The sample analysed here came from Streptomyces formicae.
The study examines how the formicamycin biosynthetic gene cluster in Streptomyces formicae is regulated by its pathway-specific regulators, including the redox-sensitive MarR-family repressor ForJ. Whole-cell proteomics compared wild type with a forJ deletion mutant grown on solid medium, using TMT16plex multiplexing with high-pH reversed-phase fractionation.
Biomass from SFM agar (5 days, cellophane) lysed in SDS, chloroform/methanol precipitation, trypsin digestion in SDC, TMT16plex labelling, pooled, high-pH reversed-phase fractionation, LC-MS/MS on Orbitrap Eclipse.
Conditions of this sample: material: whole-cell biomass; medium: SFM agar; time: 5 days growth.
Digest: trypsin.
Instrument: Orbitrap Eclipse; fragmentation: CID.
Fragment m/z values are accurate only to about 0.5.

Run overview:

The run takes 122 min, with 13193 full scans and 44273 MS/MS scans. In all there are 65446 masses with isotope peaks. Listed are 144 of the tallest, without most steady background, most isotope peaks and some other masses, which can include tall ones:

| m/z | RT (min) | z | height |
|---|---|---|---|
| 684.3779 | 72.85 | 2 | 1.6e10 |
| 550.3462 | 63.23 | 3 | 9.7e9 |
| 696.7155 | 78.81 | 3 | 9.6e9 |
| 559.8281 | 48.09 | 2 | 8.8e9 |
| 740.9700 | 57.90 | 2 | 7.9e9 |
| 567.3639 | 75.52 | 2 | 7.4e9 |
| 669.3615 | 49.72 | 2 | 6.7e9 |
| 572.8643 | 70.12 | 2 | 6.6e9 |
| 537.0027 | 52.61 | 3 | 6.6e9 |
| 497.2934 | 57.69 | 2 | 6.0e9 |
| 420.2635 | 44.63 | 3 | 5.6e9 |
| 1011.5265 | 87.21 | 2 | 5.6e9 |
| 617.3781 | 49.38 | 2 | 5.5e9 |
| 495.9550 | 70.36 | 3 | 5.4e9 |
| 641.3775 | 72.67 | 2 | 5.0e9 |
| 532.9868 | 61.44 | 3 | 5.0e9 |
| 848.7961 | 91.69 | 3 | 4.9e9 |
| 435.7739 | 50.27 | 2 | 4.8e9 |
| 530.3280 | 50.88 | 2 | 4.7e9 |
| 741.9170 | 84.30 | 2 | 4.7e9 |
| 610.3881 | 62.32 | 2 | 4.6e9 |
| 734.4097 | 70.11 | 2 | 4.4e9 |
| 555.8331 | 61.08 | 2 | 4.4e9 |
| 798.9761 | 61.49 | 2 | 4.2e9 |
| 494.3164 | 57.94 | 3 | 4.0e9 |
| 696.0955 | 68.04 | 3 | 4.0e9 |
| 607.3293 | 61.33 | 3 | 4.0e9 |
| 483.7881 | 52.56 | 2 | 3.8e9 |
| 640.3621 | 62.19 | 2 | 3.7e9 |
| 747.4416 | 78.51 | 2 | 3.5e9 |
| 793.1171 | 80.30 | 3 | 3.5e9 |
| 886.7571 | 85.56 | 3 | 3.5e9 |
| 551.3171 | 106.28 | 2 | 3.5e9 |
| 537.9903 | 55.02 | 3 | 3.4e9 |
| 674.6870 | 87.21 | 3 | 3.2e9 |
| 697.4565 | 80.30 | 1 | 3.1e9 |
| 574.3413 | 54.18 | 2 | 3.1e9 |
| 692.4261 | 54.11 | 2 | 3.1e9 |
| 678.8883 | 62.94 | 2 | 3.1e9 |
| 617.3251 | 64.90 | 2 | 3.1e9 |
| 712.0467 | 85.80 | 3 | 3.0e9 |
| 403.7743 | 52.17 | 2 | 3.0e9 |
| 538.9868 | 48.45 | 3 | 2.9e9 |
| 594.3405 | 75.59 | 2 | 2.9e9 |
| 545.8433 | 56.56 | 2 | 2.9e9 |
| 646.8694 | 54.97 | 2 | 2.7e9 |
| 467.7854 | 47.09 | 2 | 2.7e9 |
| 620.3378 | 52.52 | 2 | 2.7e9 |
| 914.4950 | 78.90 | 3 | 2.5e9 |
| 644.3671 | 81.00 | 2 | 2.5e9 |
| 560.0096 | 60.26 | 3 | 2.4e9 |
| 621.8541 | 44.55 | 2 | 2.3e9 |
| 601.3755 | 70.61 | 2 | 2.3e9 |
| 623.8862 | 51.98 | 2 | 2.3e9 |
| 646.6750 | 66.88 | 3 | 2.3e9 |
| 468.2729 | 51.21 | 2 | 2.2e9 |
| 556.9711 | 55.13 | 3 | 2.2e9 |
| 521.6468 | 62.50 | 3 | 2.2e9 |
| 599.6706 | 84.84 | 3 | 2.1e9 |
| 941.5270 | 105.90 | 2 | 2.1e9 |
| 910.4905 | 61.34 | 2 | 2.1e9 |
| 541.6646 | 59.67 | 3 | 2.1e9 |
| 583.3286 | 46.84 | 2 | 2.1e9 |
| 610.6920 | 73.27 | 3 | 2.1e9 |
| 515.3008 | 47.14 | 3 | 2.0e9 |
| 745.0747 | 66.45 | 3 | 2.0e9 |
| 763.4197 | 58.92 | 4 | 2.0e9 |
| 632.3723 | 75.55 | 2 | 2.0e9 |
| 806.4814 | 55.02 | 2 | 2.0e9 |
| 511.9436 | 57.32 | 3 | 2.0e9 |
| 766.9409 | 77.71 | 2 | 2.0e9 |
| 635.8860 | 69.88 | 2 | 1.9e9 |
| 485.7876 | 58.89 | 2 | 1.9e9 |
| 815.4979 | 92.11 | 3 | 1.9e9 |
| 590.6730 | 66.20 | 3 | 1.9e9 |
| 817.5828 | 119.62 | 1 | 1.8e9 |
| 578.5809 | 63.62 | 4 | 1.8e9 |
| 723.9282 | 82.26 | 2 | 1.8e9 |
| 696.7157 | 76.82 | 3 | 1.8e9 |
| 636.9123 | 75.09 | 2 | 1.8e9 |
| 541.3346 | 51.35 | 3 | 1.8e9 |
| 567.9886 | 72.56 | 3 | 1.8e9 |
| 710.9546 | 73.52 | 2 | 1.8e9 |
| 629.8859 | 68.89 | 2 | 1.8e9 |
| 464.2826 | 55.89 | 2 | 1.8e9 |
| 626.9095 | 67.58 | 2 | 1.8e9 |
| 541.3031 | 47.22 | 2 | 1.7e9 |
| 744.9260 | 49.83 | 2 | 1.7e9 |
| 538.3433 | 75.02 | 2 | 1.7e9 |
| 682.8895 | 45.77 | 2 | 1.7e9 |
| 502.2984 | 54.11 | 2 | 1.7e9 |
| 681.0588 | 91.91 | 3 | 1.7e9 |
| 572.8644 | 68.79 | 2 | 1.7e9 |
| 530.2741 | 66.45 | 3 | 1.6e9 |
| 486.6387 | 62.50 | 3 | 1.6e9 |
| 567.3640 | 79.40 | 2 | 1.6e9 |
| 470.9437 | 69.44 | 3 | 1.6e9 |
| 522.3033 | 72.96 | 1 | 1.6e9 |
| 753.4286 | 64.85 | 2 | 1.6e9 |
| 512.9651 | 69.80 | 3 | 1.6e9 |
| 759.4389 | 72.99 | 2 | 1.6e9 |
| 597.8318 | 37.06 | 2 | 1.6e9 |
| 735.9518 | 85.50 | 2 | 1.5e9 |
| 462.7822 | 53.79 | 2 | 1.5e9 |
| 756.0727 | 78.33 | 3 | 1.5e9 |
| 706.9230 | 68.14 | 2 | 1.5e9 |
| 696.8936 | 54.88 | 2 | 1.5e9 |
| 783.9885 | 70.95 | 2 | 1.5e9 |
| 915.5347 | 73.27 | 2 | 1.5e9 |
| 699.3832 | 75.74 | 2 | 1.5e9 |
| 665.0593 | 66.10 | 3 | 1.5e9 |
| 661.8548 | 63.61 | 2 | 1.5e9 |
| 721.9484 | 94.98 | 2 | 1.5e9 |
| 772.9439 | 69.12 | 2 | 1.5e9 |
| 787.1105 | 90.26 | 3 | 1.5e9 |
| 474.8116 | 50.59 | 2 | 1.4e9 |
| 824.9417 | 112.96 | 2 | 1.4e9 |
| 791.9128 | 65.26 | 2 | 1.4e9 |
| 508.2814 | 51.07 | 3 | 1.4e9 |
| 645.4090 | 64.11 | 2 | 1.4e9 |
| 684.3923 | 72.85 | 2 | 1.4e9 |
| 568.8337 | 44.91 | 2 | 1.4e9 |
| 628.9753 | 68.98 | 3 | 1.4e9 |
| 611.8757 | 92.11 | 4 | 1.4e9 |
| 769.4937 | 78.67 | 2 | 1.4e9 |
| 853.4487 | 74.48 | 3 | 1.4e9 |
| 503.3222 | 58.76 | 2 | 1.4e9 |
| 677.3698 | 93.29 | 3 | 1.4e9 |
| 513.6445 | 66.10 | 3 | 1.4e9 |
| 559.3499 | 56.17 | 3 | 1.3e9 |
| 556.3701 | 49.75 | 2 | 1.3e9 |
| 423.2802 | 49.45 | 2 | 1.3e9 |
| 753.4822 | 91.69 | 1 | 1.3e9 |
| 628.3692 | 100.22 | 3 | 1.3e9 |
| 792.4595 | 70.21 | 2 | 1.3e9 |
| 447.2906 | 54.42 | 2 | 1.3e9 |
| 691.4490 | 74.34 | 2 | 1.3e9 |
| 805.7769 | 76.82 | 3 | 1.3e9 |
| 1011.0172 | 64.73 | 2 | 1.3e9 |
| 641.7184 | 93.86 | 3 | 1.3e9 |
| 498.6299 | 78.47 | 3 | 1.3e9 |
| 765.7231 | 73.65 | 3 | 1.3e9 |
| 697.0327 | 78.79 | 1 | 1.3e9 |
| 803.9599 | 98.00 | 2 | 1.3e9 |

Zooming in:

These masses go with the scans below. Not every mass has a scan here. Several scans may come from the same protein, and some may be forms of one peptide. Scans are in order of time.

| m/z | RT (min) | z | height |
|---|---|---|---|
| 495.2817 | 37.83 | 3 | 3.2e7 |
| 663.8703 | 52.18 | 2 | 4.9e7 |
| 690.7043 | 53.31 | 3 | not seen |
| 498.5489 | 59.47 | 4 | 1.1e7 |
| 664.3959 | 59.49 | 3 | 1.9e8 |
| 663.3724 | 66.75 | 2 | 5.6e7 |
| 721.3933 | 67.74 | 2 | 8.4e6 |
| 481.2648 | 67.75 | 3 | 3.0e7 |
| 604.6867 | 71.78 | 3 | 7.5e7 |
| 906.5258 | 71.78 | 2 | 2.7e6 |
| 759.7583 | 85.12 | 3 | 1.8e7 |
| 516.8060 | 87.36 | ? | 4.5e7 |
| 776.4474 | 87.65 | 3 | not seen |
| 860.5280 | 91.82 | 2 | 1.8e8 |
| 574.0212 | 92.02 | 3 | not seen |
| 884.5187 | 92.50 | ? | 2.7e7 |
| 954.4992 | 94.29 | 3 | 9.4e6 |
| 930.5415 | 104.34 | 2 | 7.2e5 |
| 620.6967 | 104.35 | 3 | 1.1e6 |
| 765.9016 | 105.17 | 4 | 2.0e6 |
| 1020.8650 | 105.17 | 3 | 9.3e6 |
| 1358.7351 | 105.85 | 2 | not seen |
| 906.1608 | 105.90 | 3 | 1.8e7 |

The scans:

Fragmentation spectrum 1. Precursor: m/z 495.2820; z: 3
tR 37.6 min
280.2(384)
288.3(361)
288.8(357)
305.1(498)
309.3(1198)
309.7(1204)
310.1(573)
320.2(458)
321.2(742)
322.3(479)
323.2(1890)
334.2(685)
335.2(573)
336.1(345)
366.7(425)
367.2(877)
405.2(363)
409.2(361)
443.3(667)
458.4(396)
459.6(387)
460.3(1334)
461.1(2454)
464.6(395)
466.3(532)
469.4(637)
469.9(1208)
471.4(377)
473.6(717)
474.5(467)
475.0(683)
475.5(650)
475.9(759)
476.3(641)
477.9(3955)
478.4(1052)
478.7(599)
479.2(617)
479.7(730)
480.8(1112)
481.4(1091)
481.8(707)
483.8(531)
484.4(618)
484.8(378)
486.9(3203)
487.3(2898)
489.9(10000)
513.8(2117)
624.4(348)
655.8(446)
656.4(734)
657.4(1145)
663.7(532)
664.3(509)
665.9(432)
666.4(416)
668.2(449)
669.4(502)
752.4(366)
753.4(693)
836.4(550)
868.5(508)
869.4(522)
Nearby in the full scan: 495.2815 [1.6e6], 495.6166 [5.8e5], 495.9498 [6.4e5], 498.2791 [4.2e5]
Assigned peaks: none
Putative peptide: unassigned

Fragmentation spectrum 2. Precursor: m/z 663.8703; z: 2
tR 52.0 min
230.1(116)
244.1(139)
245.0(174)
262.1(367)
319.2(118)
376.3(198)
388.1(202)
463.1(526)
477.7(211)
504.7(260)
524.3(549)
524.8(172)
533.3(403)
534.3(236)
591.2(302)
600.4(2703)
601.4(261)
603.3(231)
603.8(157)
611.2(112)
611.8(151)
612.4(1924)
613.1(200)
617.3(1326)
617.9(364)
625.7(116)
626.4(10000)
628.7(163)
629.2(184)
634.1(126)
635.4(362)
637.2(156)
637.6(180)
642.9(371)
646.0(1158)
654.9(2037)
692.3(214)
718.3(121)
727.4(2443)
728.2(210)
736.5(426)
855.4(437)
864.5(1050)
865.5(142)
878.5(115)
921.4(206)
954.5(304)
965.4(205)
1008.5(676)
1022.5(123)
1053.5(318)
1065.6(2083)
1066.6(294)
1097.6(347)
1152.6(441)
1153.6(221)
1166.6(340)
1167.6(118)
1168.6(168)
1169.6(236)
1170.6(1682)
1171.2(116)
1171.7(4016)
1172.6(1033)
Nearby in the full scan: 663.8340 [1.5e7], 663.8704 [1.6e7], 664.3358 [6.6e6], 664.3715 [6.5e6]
Assigned peaks: y5 = 600.4, y5 isotope = 601.4, b3 = 612.4, precursor-H2O 2+ = 654.9, b4 = 727.4, b5 = 855.4, b6 = 954.5, y8 = 965.4, b7 = 1053.5, b8 = 1152.6, b8 isotope = 1153.6
Putative peptide: [TMTpro]-GSYDQVVVR
ID confidence: 0.99
Runners-up: none
Protein: Ferredoxin reductase (KY5_2526c, A0A291Q7Y9)

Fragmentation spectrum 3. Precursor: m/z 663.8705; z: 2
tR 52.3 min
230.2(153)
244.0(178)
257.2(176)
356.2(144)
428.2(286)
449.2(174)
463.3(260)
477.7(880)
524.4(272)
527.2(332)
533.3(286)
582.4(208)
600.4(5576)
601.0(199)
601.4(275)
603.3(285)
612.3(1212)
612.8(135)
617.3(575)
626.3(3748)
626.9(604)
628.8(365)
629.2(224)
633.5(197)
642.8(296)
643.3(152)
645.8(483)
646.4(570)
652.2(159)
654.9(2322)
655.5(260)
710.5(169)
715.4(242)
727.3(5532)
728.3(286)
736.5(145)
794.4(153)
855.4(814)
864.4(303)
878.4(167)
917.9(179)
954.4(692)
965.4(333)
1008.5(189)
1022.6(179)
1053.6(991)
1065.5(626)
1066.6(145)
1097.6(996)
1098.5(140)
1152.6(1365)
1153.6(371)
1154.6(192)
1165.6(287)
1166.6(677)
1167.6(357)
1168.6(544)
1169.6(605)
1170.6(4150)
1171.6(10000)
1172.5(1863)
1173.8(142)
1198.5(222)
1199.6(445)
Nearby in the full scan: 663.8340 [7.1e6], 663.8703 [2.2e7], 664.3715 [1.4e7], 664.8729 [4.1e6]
The same precursor as scan 2 and at about the same time. Shared peaks include scan 2's b3, b4, b5, b6, b7, b8, y5 and y8.
Assigned peaks: y5-H2O = 582.4, y5 = 600.4, b3 = 612.3, precursor-H2O 2+ = 654.9, y6 = 715.4, b4 = 727.3, b4 isotope = 728.3, b5 = 855.4, b6 = 954.4, y8 = 965.4, b7 = 1053.6, b8 = 1152.6, b8 isotope = 1153.6
Putative peptide: [TMTpro]-GSYDQVVVR
ID confidence: 0.99
Runners-up: none
Protein: Ferredoxin reductase (KY5_2526c, A0A291Q7Y9)

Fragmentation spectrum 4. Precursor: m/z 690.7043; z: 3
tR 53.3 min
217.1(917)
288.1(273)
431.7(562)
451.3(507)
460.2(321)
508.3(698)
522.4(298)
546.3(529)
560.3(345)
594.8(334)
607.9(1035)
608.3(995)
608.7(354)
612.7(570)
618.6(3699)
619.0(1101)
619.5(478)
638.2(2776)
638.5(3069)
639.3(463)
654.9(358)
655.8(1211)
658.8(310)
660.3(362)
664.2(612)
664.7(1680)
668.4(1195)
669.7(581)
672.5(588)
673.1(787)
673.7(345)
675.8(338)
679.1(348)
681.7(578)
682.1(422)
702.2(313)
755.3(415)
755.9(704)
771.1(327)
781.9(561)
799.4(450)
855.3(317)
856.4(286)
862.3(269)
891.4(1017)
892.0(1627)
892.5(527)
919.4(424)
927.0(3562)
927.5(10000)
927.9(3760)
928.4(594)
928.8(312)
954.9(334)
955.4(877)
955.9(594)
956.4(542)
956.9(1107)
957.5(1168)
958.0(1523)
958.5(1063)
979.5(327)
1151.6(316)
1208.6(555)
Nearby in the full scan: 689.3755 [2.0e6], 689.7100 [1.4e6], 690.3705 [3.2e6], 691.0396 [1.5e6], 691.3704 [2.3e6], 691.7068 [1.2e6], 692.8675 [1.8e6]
Assigned peaks: none
Putative peptide: unknown

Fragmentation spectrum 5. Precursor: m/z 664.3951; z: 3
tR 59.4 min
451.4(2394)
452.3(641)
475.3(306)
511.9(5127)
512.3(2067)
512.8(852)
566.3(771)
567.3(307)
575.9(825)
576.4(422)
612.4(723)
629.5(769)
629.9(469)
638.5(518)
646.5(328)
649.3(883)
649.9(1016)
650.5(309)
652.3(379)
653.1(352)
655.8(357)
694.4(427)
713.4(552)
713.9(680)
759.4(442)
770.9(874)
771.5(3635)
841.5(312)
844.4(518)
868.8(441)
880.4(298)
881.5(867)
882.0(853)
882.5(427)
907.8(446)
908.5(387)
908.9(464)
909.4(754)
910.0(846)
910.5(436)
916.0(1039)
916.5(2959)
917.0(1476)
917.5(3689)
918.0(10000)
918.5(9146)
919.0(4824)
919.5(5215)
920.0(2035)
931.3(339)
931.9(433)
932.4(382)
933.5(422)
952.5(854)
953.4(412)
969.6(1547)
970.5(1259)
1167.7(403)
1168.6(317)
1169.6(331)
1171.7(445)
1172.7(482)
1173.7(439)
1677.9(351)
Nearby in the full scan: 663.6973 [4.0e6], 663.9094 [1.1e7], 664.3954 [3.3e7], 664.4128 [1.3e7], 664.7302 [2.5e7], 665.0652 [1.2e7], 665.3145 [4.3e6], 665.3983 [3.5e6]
Assigned peaks: y1 = 451.4, y1 isotope = 452.3, b2 = 475.3, b4 2+ = 511.9, y2 = 566.3, y2 isotope = 567.3, b5 2+ = 575.9, b6 2+ = 649.9, y3 = 694.4, b7 2+ = 713.4, b8 2+ = 770.9, y4 = 841.5, b3 = 907.8, y5-NH3 = 952.5, y5-NH3 isotope = 953.4, y5 = 969.6
Putative peptide: [TMTpro]-GIK[TMTpro]DQFQDK[TMTpro]
ID confidence: 0.90
Runners-up: none
Protein: CsbD-like domain-containing protein (KY5_3369, A0A291QA62)

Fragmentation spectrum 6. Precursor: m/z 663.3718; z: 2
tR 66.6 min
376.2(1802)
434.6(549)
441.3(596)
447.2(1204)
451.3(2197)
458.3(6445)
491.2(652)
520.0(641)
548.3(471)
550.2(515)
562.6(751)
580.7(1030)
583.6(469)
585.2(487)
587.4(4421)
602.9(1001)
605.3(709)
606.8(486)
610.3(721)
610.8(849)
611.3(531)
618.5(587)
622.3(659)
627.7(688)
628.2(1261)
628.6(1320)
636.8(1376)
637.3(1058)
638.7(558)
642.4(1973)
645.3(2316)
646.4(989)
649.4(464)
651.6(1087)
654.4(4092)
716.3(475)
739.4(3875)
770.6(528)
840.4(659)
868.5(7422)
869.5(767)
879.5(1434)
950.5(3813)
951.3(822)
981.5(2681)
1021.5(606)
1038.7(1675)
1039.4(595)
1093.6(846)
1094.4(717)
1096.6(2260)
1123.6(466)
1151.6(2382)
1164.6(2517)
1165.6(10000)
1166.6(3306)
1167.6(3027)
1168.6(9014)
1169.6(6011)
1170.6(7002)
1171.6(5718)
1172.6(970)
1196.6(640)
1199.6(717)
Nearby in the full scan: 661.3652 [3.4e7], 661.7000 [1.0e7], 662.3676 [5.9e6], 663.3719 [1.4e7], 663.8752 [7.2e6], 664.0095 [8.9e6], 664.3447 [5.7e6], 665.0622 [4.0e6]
Assigned peaks: b1 = 376.2, y4-NH3 = 441.3, b2 = 447.2, y4 = 458.3, y5 = 587.4, b3 = 610.3, precursor-H2O 2+ = 654.4, b4 = 739.4, b5 = 868.5, b5 isotope = 869.5, y7 = 879.5, y8 = 950.5, y8 isotope = 951.3, b6 = 981.5, b7-NH3 = 1021.5, b7 = 1038.7, a8 = 1123.6, b8 = 1151.6
Putative peptide: [TMTpro]-AAYEELGLR
ID confidence: 0.99
Runners-up: none
Protein: Shikimate 5-dehydrogenase I alpha (KY5_1280c, A0A291Q464)

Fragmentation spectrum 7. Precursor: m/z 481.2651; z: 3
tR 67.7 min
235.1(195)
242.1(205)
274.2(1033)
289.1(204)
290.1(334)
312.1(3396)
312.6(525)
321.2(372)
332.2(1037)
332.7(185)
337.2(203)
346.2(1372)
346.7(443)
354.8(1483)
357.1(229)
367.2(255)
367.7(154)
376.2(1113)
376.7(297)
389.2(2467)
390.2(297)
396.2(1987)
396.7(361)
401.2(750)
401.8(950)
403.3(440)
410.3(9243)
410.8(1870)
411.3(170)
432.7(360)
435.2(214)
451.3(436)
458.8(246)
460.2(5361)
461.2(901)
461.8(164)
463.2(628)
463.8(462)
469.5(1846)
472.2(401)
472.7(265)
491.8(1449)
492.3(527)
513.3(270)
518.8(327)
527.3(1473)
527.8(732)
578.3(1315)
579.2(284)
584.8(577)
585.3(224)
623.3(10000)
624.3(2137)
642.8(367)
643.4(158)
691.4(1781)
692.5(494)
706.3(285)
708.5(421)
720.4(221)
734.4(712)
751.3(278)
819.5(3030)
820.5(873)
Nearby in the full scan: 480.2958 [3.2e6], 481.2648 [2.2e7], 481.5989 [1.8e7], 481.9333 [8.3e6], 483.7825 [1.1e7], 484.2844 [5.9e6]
Assigned peaks: y2 = 274.2, y5 2+ = 312.1, b6 2+ or b3-H2O = 346.2, y6 2+ = 376.2, y3 = 389.2, y3 isotope = 390.2, b7 2+ = 410.3, y7 2+ = 432.7, y4 = 460.2, y4 isotope = 461.2, b4 = 463.2, b8 2+ = 491.8, b9 2+ = 527.3, b5 = 578.3, b5 isotope = 579.2, b10 2+ = 584.8, y5 = 623.3, y5 isotope = 624.3, b6 = 691.4, b6 isotope = 692.5, y6 = 751.3, b7 = 819.5, b7 isotope = 820.5
Putative peptide: LHLVDLQYADVR
ID confidence: 0.99
Runners-up: none
Protein: Pup ligase PafA-like protein (KY5_1449c, A0A291Q4P5)

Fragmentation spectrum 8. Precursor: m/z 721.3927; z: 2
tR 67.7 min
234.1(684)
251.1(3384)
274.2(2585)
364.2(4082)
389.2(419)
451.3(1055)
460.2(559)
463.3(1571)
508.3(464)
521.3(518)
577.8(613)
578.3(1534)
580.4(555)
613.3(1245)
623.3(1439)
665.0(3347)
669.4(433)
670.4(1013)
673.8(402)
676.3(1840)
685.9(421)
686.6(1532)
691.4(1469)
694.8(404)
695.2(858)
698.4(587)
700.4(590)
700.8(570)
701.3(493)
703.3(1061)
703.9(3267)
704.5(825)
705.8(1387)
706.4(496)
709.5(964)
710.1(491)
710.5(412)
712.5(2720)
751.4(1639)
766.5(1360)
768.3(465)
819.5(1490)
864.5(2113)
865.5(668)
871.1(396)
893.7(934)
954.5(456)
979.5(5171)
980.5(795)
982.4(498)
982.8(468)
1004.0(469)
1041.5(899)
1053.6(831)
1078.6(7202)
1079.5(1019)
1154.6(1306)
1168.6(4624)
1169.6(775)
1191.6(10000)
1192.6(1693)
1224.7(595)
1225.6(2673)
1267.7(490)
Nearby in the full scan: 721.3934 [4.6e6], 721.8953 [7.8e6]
The same neutral mass as scan 7, in a different charge state and at about the same time. Shared peaks include that scan's b5, b6, b7, y2, y3, y4, y5 and y6.
Assigned peaks: b2-NH3 = 234.1, b2 = 251.1, y2 = 274.2, b3 = 364.2, y3 = 389.2, y4 = 460.2, b4 = 463.3, b5 = 578.3, y5 = 623.3, y11 2+ = 665.0, b6 = 691.4, precursor-H2O 2+ = 712.5, y6 = 751.4, b7 = 819.5, y7 = 864.5, y7 isotope = 865.5, a8 = 954.5, y8 = 979.5, y8 isotope = 980.5, b9 = 1053.6, y9 = 1078.6, y9 isotope = 1079.5, b10 = 1168.6, b10 isotope = 1169.6, y10 = 1191.6, y10 isotope = 1192.6, b11 = 1267.7
Putative peptide: LHLVDLQYADVR
ID confidence: 0.99
Runners-up: none
Protein: Pup ligase PafA-like protein (KY5_1449c, A0A291Q4P5)

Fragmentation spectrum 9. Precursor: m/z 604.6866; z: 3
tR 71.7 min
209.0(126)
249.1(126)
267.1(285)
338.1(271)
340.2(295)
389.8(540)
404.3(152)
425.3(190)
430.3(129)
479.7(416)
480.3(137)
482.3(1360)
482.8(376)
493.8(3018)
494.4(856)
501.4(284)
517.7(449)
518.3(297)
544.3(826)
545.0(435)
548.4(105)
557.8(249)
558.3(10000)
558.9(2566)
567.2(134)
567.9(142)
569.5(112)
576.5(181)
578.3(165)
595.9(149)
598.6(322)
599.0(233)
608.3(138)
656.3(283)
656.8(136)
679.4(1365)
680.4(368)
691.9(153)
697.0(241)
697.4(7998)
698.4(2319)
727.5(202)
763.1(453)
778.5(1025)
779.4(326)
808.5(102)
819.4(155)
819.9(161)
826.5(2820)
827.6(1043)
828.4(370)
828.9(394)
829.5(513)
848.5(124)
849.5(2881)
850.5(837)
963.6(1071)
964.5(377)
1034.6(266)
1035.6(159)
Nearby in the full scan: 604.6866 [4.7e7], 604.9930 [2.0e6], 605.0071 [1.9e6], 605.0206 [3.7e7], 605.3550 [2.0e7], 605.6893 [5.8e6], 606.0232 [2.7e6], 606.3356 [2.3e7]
Assigned peaks: y9 2+ = 482.3, b7 2+ = 493.8, y5 = 501.4, y10 2+ = 517.7, b8 2+ = 558.3, b10 2+ = 656.3, b4 = 679.4, y7 = 697.4, y7 isotope = 698.4, b12 2+ = 727.5, b13 2+ = 763.1, b5 = 778.5, b5 isotope = 779.4, y8 = 826.5, y8 isotope = 827.6, b6 = 849.5, b6 isotope = 850.5, y9 = 963.6, y9 isotope = 964.5, y10 = 1034.6, y10 isotope = 1035.6
Putative peptide: [TMTpro]-VGFAVAHEPVAAALR
ID confidence: 0.99
Runners-up: none
Protein: Aromatic amino acid aminotransferase (pat, A0A291QBL9)

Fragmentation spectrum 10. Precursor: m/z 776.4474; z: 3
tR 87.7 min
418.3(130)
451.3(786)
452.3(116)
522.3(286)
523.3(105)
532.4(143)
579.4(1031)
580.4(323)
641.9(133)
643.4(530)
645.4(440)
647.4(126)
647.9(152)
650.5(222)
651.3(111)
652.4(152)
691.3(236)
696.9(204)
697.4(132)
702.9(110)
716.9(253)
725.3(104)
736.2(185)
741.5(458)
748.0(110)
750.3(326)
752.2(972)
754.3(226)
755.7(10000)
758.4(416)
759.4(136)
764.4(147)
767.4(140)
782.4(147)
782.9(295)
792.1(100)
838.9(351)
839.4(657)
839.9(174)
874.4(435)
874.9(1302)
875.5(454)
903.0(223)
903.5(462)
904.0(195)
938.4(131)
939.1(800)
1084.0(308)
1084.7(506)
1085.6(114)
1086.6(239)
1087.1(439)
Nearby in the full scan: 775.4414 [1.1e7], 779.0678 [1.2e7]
Assigned peaks: y1 = 451.3, y1 isotope = 452.3, y2 = 522.3, y2 isotope = 523.3, y3 = 579.4, y3 isotope = 580.4, y4 = 650.5, y4 isotope = 651.3, b14 2+ = 838.9, b15 2+ = 874.9, b16 2+ = 903.0
Putative peptide: [TMTpro]-VDADQTFVIVGGGLAGAK[TMTpro] as its M+1 isotope
ID confidence: 0.90
Runners-up: none
Protein: Ferredoxin reductase (KY5_2526c, A0A291Q7Y9)

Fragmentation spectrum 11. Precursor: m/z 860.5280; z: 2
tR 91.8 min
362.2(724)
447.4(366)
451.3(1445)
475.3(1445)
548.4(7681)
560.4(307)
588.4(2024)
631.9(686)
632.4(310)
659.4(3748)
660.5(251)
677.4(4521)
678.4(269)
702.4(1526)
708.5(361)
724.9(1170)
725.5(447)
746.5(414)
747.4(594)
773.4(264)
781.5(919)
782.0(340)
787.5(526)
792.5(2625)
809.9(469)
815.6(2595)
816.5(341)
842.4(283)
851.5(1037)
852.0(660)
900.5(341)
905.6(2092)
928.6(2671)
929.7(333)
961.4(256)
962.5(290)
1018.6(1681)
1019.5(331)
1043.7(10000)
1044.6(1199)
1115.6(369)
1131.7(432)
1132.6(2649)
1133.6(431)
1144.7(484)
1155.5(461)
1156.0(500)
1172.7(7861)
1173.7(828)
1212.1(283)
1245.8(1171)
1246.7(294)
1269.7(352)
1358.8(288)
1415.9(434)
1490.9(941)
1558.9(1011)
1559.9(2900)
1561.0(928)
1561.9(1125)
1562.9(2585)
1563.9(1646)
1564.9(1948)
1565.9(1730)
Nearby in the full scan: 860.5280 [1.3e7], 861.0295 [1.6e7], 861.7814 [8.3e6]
Assigned peaks: b1 = 362.2, a2 = 447.4, y1 = 451.3, b2 = 475.3, y2 = 548.4, a3 = 560.4, b3 = 588.4, y3-H2O = 659.4, y3 = 677.4, y3 isotope = 678.4, b4 = 702.4, a5 = 787.5, y4 = 792.5, b5 = 815.6, b5 isotope = 816.5, precursor-H2O 2+ = 851.5, y5 = 905.6, b6 = 928.6, b6 isotope = 929.7, y6 = 1018.6, y6 isotope = 1019.5, b7 = 1043.7, b7 isotope = 1044.6, y7-NH3 = 1115.6, y7 = 1132.6, y7 isotope = 1133.6, a8 = 1144.7, b8 = 1172.7, b8 isotope = 1173.7, y8 = 1245.8, y8 isotope = 1246.7, b9 = 1269.7, y9 = 1358.8
Putative peptide: [TMTpro]-GLINLLDEPK[TMTpro]
ID confidence: 0.99
Runners-up: none
Protein: Tryptophan--tRNA ligase (trpS, A0A291QEG7)

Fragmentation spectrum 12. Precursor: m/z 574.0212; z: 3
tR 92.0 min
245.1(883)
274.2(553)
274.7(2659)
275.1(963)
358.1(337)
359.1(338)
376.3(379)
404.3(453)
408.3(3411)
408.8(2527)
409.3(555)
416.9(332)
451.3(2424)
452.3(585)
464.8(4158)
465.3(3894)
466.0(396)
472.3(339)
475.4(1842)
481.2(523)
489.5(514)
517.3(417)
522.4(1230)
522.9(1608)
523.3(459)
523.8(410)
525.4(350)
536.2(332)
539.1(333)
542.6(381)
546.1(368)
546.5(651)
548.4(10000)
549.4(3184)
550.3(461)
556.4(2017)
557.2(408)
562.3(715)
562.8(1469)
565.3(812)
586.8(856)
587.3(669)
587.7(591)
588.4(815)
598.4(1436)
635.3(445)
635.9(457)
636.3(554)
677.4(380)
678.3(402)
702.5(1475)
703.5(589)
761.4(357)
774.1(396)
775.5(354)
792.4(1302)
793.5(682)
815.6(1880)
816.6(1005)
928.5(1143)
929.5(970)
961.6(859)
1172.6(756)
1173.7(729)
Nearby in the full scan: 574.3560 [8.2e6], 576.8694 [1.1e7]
Same neutral mass as scan 11, in a different charge state and at about the same time. Recurring here: scan 11's b4, b5, b6, b8, y1, y2, y3 and y4.
Assigned peaks: y2 2+ = 274.7, b5 2+ = 408.3, y1 = 451.3, y1 isotope = 452.3, b6 2+ = 464.8, b2 = 475.4, b7 2+ = 522.4, y2 = 548.4, y2 isotope = 549.4, b8 2+ = 586.8, b3 = 588.4, b9 2+ = 635.3, y3 = 677.4, b4 = 702.5, b4 isotope = 703.5, y4-NH3 = 775.5, y4 = 792.4, y4 isotope = 793.5, b5 = 815.6, b5 isotope = 816.6, b6 = 928.5, b8 = 1172.6
Putative peptide: [TMTpro]-GLINLLDEPK[TMTpro]
ID confidence: 0.99
Runners-up: none
Protein: Tryptophan--tRNA ligase (trpS, A0A291QEG7)

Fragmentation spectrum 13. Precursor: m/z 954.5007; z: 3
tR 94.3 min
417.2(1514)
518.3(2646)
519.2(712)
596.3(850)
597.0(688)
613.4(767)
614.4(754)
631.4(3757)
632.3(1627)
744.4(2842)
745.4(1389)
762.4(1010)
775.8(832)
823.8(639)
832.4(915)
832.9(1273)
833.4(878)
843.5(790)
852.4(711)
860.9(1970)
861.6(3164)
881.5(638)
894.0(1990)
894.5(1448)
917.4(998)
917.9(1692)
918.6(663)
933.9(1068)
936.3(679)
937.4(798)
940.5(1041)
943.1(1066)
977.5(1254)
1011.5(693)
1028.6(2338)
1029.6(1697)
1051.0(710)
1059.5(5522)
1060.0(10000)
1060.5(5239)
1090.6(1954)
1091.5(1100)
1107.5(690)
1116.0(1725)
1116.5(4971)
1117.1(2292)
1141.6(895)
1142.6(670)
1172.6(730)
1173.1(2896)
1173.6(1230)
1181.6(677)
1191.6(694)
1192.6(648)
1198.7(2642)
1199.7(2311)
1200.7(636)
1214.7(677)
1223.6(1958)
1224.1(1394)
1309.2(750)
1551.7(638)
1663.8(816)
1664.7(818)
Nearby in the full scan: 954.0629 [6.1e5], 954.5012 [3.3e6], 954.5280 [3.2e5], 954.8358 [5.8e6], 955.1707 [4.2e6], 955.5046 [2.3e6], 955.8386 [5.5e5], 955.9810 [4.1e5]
Assigned peaks: y4 = 417.2, y5 = 518.3, y5 isotope = 519.2, b9 2+ = 596.3, y6-H2O = 613.4, y6 = 631.4, y6 isotope = 632.3, y7 = 744.4, y7 isotope = 745.4, b5 = 762.4, b12 2+ = 775.8, b13 2+ = 832.9, y8 = 843.5, b14 2+ = 860.9, b15 2+ = 917.9, y9-NH3 = 940.5, y18 2+ = 943.1, b7 = 977.5, y10 = 1028.6, y10 isotope = 1029.6, b18 2+ = 1060.0, b8 = 1090.6, b8 isotope = 1091.5, b19 2+ = 1116.5, y11 = 1141.6, y11 isotope = 1142.6, b20 2+ = 1173.1, b9-H2O = 1173.6, y12-NH3 = 1181.6, b9 = 1191.6, b9 isotope = 1192.6, y12 = 1198.7, y12 isotope = 1199.7, b21 2+ = 1223.6, b13 = 1663.8, b13 isotope = 1664.7
Putative peptide: [TMTpro]-EAADASQLTDEDIGLANVILTNGAR
ID confidence: 0.99
Runners-up: none
Protein: Pup ligase PafA-like protein (KY5_1449c, A0A291Q4P5)

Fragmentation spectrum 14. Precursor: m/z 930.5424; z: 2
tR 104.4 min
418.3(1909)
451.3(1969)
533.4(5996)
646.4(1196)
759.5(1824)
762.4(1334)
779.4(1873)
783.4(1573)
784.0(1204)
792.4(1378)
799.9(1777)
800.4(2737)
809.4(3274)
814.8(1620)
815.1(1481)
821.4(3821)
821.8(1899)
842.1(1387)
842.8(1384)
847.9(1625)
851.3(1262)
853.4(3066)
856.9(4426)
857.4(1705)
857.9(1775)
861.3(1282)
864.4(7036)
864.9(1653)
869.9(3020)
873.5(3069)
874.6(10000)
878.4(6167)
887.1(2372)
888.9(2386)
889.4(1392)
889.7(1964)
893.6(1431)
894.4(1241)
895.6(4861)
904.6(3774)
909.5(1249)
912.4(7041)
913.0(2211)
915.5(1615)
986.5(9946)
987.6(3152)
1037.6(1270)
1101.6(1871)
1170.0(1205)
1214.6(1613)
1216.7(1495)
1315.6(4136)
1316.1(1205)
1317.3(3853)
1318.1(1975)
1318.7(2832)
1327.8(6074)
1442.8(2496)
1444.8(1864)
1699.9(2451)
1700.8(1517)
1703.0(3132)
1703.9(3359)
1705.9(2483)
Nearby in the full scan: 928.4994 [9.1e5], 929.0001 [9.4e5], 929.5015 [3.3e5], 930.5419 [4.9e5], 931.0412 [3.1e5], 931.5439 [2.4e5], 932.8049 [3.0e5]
Assigned peaks: b1 = 418.3, b2 = 533.4, b3 = 646.4, b4 = 759.5, y8 = 873.5, b5 = 874.6, y9 = 986.5, y10 = 1101.6, y11 = 1214.6, b9 = 1216.7, y12 = 1327.8, y13 = 1442.8, b11 = 1444.8
Putative peptide: [TMTpro]-LDLLDLGTAVEQLR
ID confidence: 0.99
Runners-up: none
Protein: Aminopeptidase YpdF (MP-, MA-, MS-, AP-, NP-specific) (KY5_1275c, A0A291Q451)

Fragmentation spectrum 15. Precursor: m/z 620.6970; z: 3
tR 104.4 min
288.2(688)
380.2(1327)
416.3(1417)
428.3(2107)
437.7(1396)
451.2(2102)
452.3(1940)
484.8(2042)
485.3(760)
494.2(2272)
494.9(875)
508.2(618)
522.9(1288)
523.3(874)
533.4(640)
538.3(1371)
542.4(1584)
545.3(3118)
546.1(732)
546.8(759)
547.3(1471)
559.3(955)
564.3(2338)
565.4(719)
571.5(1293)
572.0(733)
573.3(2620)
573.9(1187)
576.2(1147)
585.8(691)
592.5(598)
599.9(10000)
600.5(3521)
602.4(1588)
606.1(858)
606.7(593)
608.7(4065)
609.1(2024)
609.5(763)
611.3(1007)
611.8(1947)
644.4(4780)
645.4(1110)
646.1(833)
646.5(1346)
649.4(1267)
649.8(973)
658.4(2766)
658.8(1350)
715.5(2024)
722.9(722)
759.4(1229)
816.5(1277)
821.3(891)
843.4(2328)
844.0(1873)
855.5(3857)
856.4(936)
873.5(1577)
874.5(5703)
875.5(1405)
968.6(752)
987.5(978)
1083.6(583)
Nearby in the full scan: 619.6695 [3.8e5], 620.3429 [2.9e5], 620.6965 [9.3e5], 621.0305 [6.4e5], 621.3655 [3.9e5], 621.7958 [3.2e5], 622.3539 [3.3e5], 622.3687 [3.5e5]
Same neutral mass as scan 14, at another charge and at about the same time. Recurring here: scan 14's b2, b3, b4, b5 and y8.
Assigned peaks: y2 = 288.2, y3 = 416.3, y8 2+ or b5 2+ = 437.7, b7 2+ = 522.9, b2 = 533.4, y4 = 545.3, y4 isotope = 546.1, b8-H2O 2+ = 564.3, b8 2+ = 573.3, b9-H2O 2+ = 599.9, b9 2+ = 608.7, y5 = 644.4, y5 isotope = 645.4, b3 = 646.5, b10-H2O 2+ = 649.4, b10 2+ = 658.4, y6 = 715.5, b11 2+ = 722.9, b4 = 759.4, y7 = 816.5, b13 2+ = 843.4, y8 = 873.5, b5 = 874.5, b5 isotope = 875.5, y9-H2O = 968.6, y10-H2O = 1083.6
Putative peptide: [TMTpro]-LDLLDLGTAVEQLR
ID confidence: 0.99
Runners-up: none
Protein: Aminopeptidase YpdF (MP-, MA-, MS-, AP-, NP-specific) (KY5_1275c, A0A291Q451)

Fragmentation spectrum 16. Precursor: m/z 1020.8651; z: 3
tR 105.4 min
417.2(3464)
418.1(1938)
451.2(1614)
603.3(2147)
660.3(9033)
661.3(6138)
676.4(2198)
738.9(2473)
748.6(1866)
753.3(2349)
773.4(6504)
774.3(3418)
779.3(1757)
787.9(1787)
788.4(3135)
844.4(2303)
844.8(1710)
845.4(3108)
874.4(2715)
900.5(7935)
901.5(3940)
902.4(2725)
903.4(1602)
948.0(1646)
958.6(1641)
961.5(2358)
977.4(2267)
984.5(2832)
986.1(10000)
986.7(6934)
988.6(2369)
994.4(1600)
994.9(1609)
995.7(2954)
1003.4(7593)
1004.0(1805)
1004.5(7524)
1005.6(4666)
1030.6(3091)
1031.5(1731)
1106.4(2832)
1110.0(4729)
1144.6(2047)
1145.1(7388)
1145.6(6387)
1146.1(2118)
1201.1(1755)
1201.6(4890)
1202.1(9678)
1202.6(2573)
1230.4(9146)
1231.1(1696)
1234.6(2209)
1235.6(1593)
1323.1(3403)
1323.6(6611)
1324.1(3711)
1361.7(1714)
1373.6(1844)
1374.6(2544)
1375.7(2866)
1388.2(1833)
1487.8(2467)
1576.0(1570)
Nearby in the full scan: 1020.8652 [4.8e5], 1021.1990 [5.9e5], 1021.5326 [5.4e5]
Assigned peaks: y3 = 417.2, y8 2+ = 451.2, y4 = 603.3, y5 = 660.3, b3 = 676.4, y6 = 773.4, y6 isotope = 774.3, b13 2+ = 788.4, y7 = 844.4, b14 2+ = 844.8, y8 = 901.5, y8 isotope = 902.4, y9 = 1030.6, y9 isotope = 1031.5, b20 2+ = 1144.6, b21 2+ = 1201.6, b23 2+ = 1323.1, b10 = 1361.7, y12 = 1373.6
Putative peptide: [TMTpro]-EEIASGITQQGGVIDEVEGALGWELR
ID confidence: 0.90
Runners-up: none
Protein: DUF3710 domain-containing protein (KY5_5998, A0A291QHM4)

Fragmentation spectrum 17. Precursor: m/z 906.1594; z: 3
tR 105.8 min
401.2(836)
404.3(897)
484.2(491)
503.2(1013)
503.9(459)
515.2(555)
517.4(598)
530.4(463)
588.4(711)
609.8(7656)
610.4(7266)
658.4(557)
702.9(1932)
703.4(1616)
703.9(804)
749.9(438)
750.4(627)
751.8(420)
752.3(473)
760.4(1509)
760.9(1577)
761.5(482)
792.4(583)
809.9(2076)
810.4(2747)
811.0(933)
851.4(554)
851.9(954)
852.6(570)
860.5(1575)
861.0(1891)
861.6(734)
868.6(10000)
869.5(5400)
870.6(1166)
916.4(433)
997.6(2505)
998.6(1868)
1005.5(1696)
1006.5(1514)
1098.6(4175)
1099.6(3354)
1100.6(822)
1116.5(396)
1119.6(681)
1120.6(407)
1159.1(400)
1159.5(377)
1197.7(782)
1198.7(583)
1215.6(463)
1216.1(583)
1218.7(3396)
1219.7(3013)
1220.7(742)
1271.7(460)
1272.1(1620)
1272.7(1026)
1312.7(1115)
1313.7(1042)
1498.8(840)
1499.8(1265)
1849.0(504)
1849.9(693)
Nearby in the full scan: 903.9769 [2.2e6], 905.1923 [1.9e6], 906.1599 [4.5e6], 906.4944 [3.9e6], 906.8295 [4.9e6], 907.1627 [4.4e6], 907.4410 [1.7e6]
Assigned peaks: y3 = 401.2, b1 = 404.3, b7 2+ = 503.2, b2 = 517.4, y4 = 530.4, b3 = 588.4, b9 2+ = 609.8, y5 = 658.4, b10 2+ = 702.9, y12 2+ = 749.9, b11 2+ = 760.4, b5 = 792.4, b12 2+ = 810.4, b13-H2O 2+ or b13-NH3 2+ = 851.9, b13 2+ = 860.5, y7 = 868.6, y7 isotope = 869.5, y8 = 997.6, y8 isotope = 998.6, b7 = 1005.5, y9 = 1098.6, y9 isotope = 1099.6, b8 = 1119.6, b8 isotope = 1120.6, y10 = 1197.7, y10 isotope = 1198.7, b19 2+ = 1215.6, b9 = 1218.7, b9 isotope = 1219.7, b20 2+ = 1272.1, y11 = 1312.7, y11 isotope = 1313.7, y12 = 1498.8, b14 = 1849.0, b14 isotope = 1849.9
Putative peptide: [TMTpro]-VLAGM[Oxidation]NVNVWDVTEPIQELIR
ID confidence: 0.99
Runners-up: none
Protein: Ferredoxin reductase (KY5_2526c, A0A291Q7Y9)

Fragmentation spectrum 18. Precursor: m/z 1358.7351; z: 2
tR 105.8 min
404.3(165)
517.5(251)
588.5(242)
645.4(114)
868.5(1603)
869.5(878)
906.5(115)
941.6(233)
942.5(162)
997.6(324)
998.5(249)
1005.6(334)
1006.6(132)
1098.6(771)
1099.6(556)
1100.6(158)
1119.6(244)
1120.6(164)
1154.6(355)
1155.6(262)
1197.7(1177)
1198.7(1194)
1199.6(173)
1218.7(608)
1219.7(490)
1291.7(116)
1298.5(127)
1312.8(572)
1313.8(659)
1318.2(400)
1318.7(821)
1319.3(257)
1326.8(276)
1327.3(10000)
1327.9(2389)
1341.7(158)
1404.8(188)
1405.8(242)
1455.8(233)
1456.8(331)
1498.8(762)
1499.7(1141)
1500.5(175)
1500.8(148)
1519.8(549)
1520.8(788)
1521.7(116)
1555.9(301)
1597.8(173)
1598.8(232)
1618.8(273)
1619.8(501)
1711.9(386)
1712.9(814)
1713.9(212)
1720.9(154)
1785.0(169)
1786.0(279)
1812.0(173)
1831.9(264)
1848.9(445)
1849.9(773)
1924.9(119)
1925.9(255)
Same neutral mass as scan 17, at another charge and at about the same time. Recurring here: scan 17's b9, b14, y7, y8, y9, y10, y11 and y12.
Assigned peaks: b1 = 404.3, b2 = 517.5, b3 = 588.5, b4 = 645.4, y7 = 868.5, y7 isotope = 869.5, y8 = 997.6, y8 isotope = 998.5, b7 = 1005.6, b7 isotope = 1006.6, y9 = 1098.6, y9 isotope = 1099.6, b8 = 1119.6, b8 isotope = 1120.6, y10 = 1197.7, b9 = 1218.7, b9 isotope = 1219.7, y11 = 1312.8, b10 = 1404.8, y12 = 1498.8, b11 = 1519.8, b12 = 1618.8, y14 = 1711.9, b14-NH3 = 1831.9, b14 = 1848.9
Putative peptide: [TMTpro]-VLAGM[Oxidation]NVNVWDVTEPIQELIR
ID confidence: 0.99
Runners-up: none
Protein: Ferredoxin reductase (KY5_2526c, A0A291Q7Y9)

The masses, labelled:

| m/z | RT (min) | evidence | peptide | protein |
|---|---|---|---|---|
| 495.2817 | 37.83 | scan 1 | unassigned | - |
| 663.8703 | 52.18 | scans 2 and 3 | [TMTpro]-GSYDQVVVR | Ferredoxin reductase (A0A291Q7Y9) |
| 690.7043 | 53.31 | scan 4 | unassigned | - |
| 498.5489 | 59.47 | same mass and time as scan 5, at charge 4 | [TMTpro]-GIK[TMTpro]DQFQDK[TMTpro] | CsbD-like domain-containing protein (A0A291QA62) |
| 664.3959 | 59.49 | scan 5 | [TMTpro]-GIK[TMTpro]DQFQDK[TMTpro] | CsbD-like domain-containing protein (A0A291QA62) |
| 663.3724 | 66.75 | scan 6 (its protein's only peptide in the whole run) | [TMTpro]-AAYEELGLR | Shikimate 5-dehydrogenase I alpha (A0A291Q464) (rests on one peptide) |
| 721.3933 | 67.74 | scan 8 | LHLVDLQYADVR | Pup ligase PafA-like protein (A0A291Q4P5) |
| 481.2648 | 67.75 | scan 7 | LHLVDLQYADVR | Pup ligase PafA-like protein (A0A291Q4P5) |
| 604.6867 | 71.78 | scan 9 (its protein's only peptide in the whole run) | [TMTpro]-VGFAVAHEPVAAALR | pat (rests on one peptide) |
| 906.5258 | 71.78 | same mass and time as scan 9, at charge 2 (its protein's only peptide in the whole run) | [TMTpro]-VGFAVAHEPVAAALR | pat (rests on one peptide) |
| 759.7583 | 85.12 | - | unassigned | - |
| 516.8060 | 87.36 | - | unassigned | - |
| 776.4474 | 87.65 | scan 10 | [TMTpro]-VDADQTFVIVGGGLAGAK[TMTpro] as its M+1 isotope | Ferredoxin reductase (A0A291Q7Y9) |
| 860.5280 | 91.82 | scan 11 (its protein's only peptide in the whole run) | [TMTpro]-GLINLLDEPK[TMTpro] | trpS (rests on one peptide) |
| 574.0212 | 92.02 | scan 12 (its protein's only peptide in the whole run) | [TMTpro]-GLINLLDEPK[TMTpro] | trpS (rests on one peptide) |
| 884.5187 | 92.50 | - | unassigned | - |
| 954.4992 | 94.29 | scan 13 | [TMTpro]-EAADASQLTDEDIGLANVILTNGAR | Pup ligase PafA-like protein (A0A291Q4P5) |
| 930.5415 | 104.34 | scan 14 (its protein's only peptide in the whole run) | [TMTpro]-LDLLDLGTAVEQLR | Aminopeptidase YpdF (MP-, MA-, MS-, AP-, NP-specific) (A0A291Q451) (rests on one peptide) |
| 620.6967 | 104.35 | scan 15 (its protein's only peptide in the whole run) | [TMTpro]-LDLLDLGTAVEQLR | Aminopeptidase YpdF (MP-, MA-, MS-, AP-, NP-specific) (A0A291Q451) (rests on one peptide) |
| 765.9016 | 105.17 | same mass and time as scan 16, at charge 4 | [TMTpro]-EEIASGITQQGGVIDEVEGALGWELR | DUF3710 domain-containing protein (A0A291QHM4) |
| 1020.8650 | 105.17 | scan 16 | [TMTpro]-EEIASGITQQGGVIDEVEGALGWELR | DUF3710 domain-containing protein (A0A291QHM4) |
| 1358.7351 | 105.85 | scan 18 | [TMTpro]-VLAGM[Oxidation]NVNVWDVTEPIQELIR | Ferredoxin reductase (A0A291Q7Y9) |
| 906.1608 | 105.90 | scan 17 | [TMTpro]-VLAGM[Oxidation]NVNVWDVTEPIQELIR | Ferredoxin reductase (A0A291Q7Y9) |

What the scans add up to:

- Scans 2, 3, 10, 17 and 18: 3 peptides of Ferredoxin reductase (KY5_2526c, A0A291Q7Y9). These scans cover residues 2-19, 352-360 and 378-398 of its 420 residues.
- Scans 7, 8 and 13: 2 peptides of Pup ligase PafA-like protein (KY5_1449c, A0A291Q4P5). These scans cover residues 67-91 and 387-398 of its 503 residues.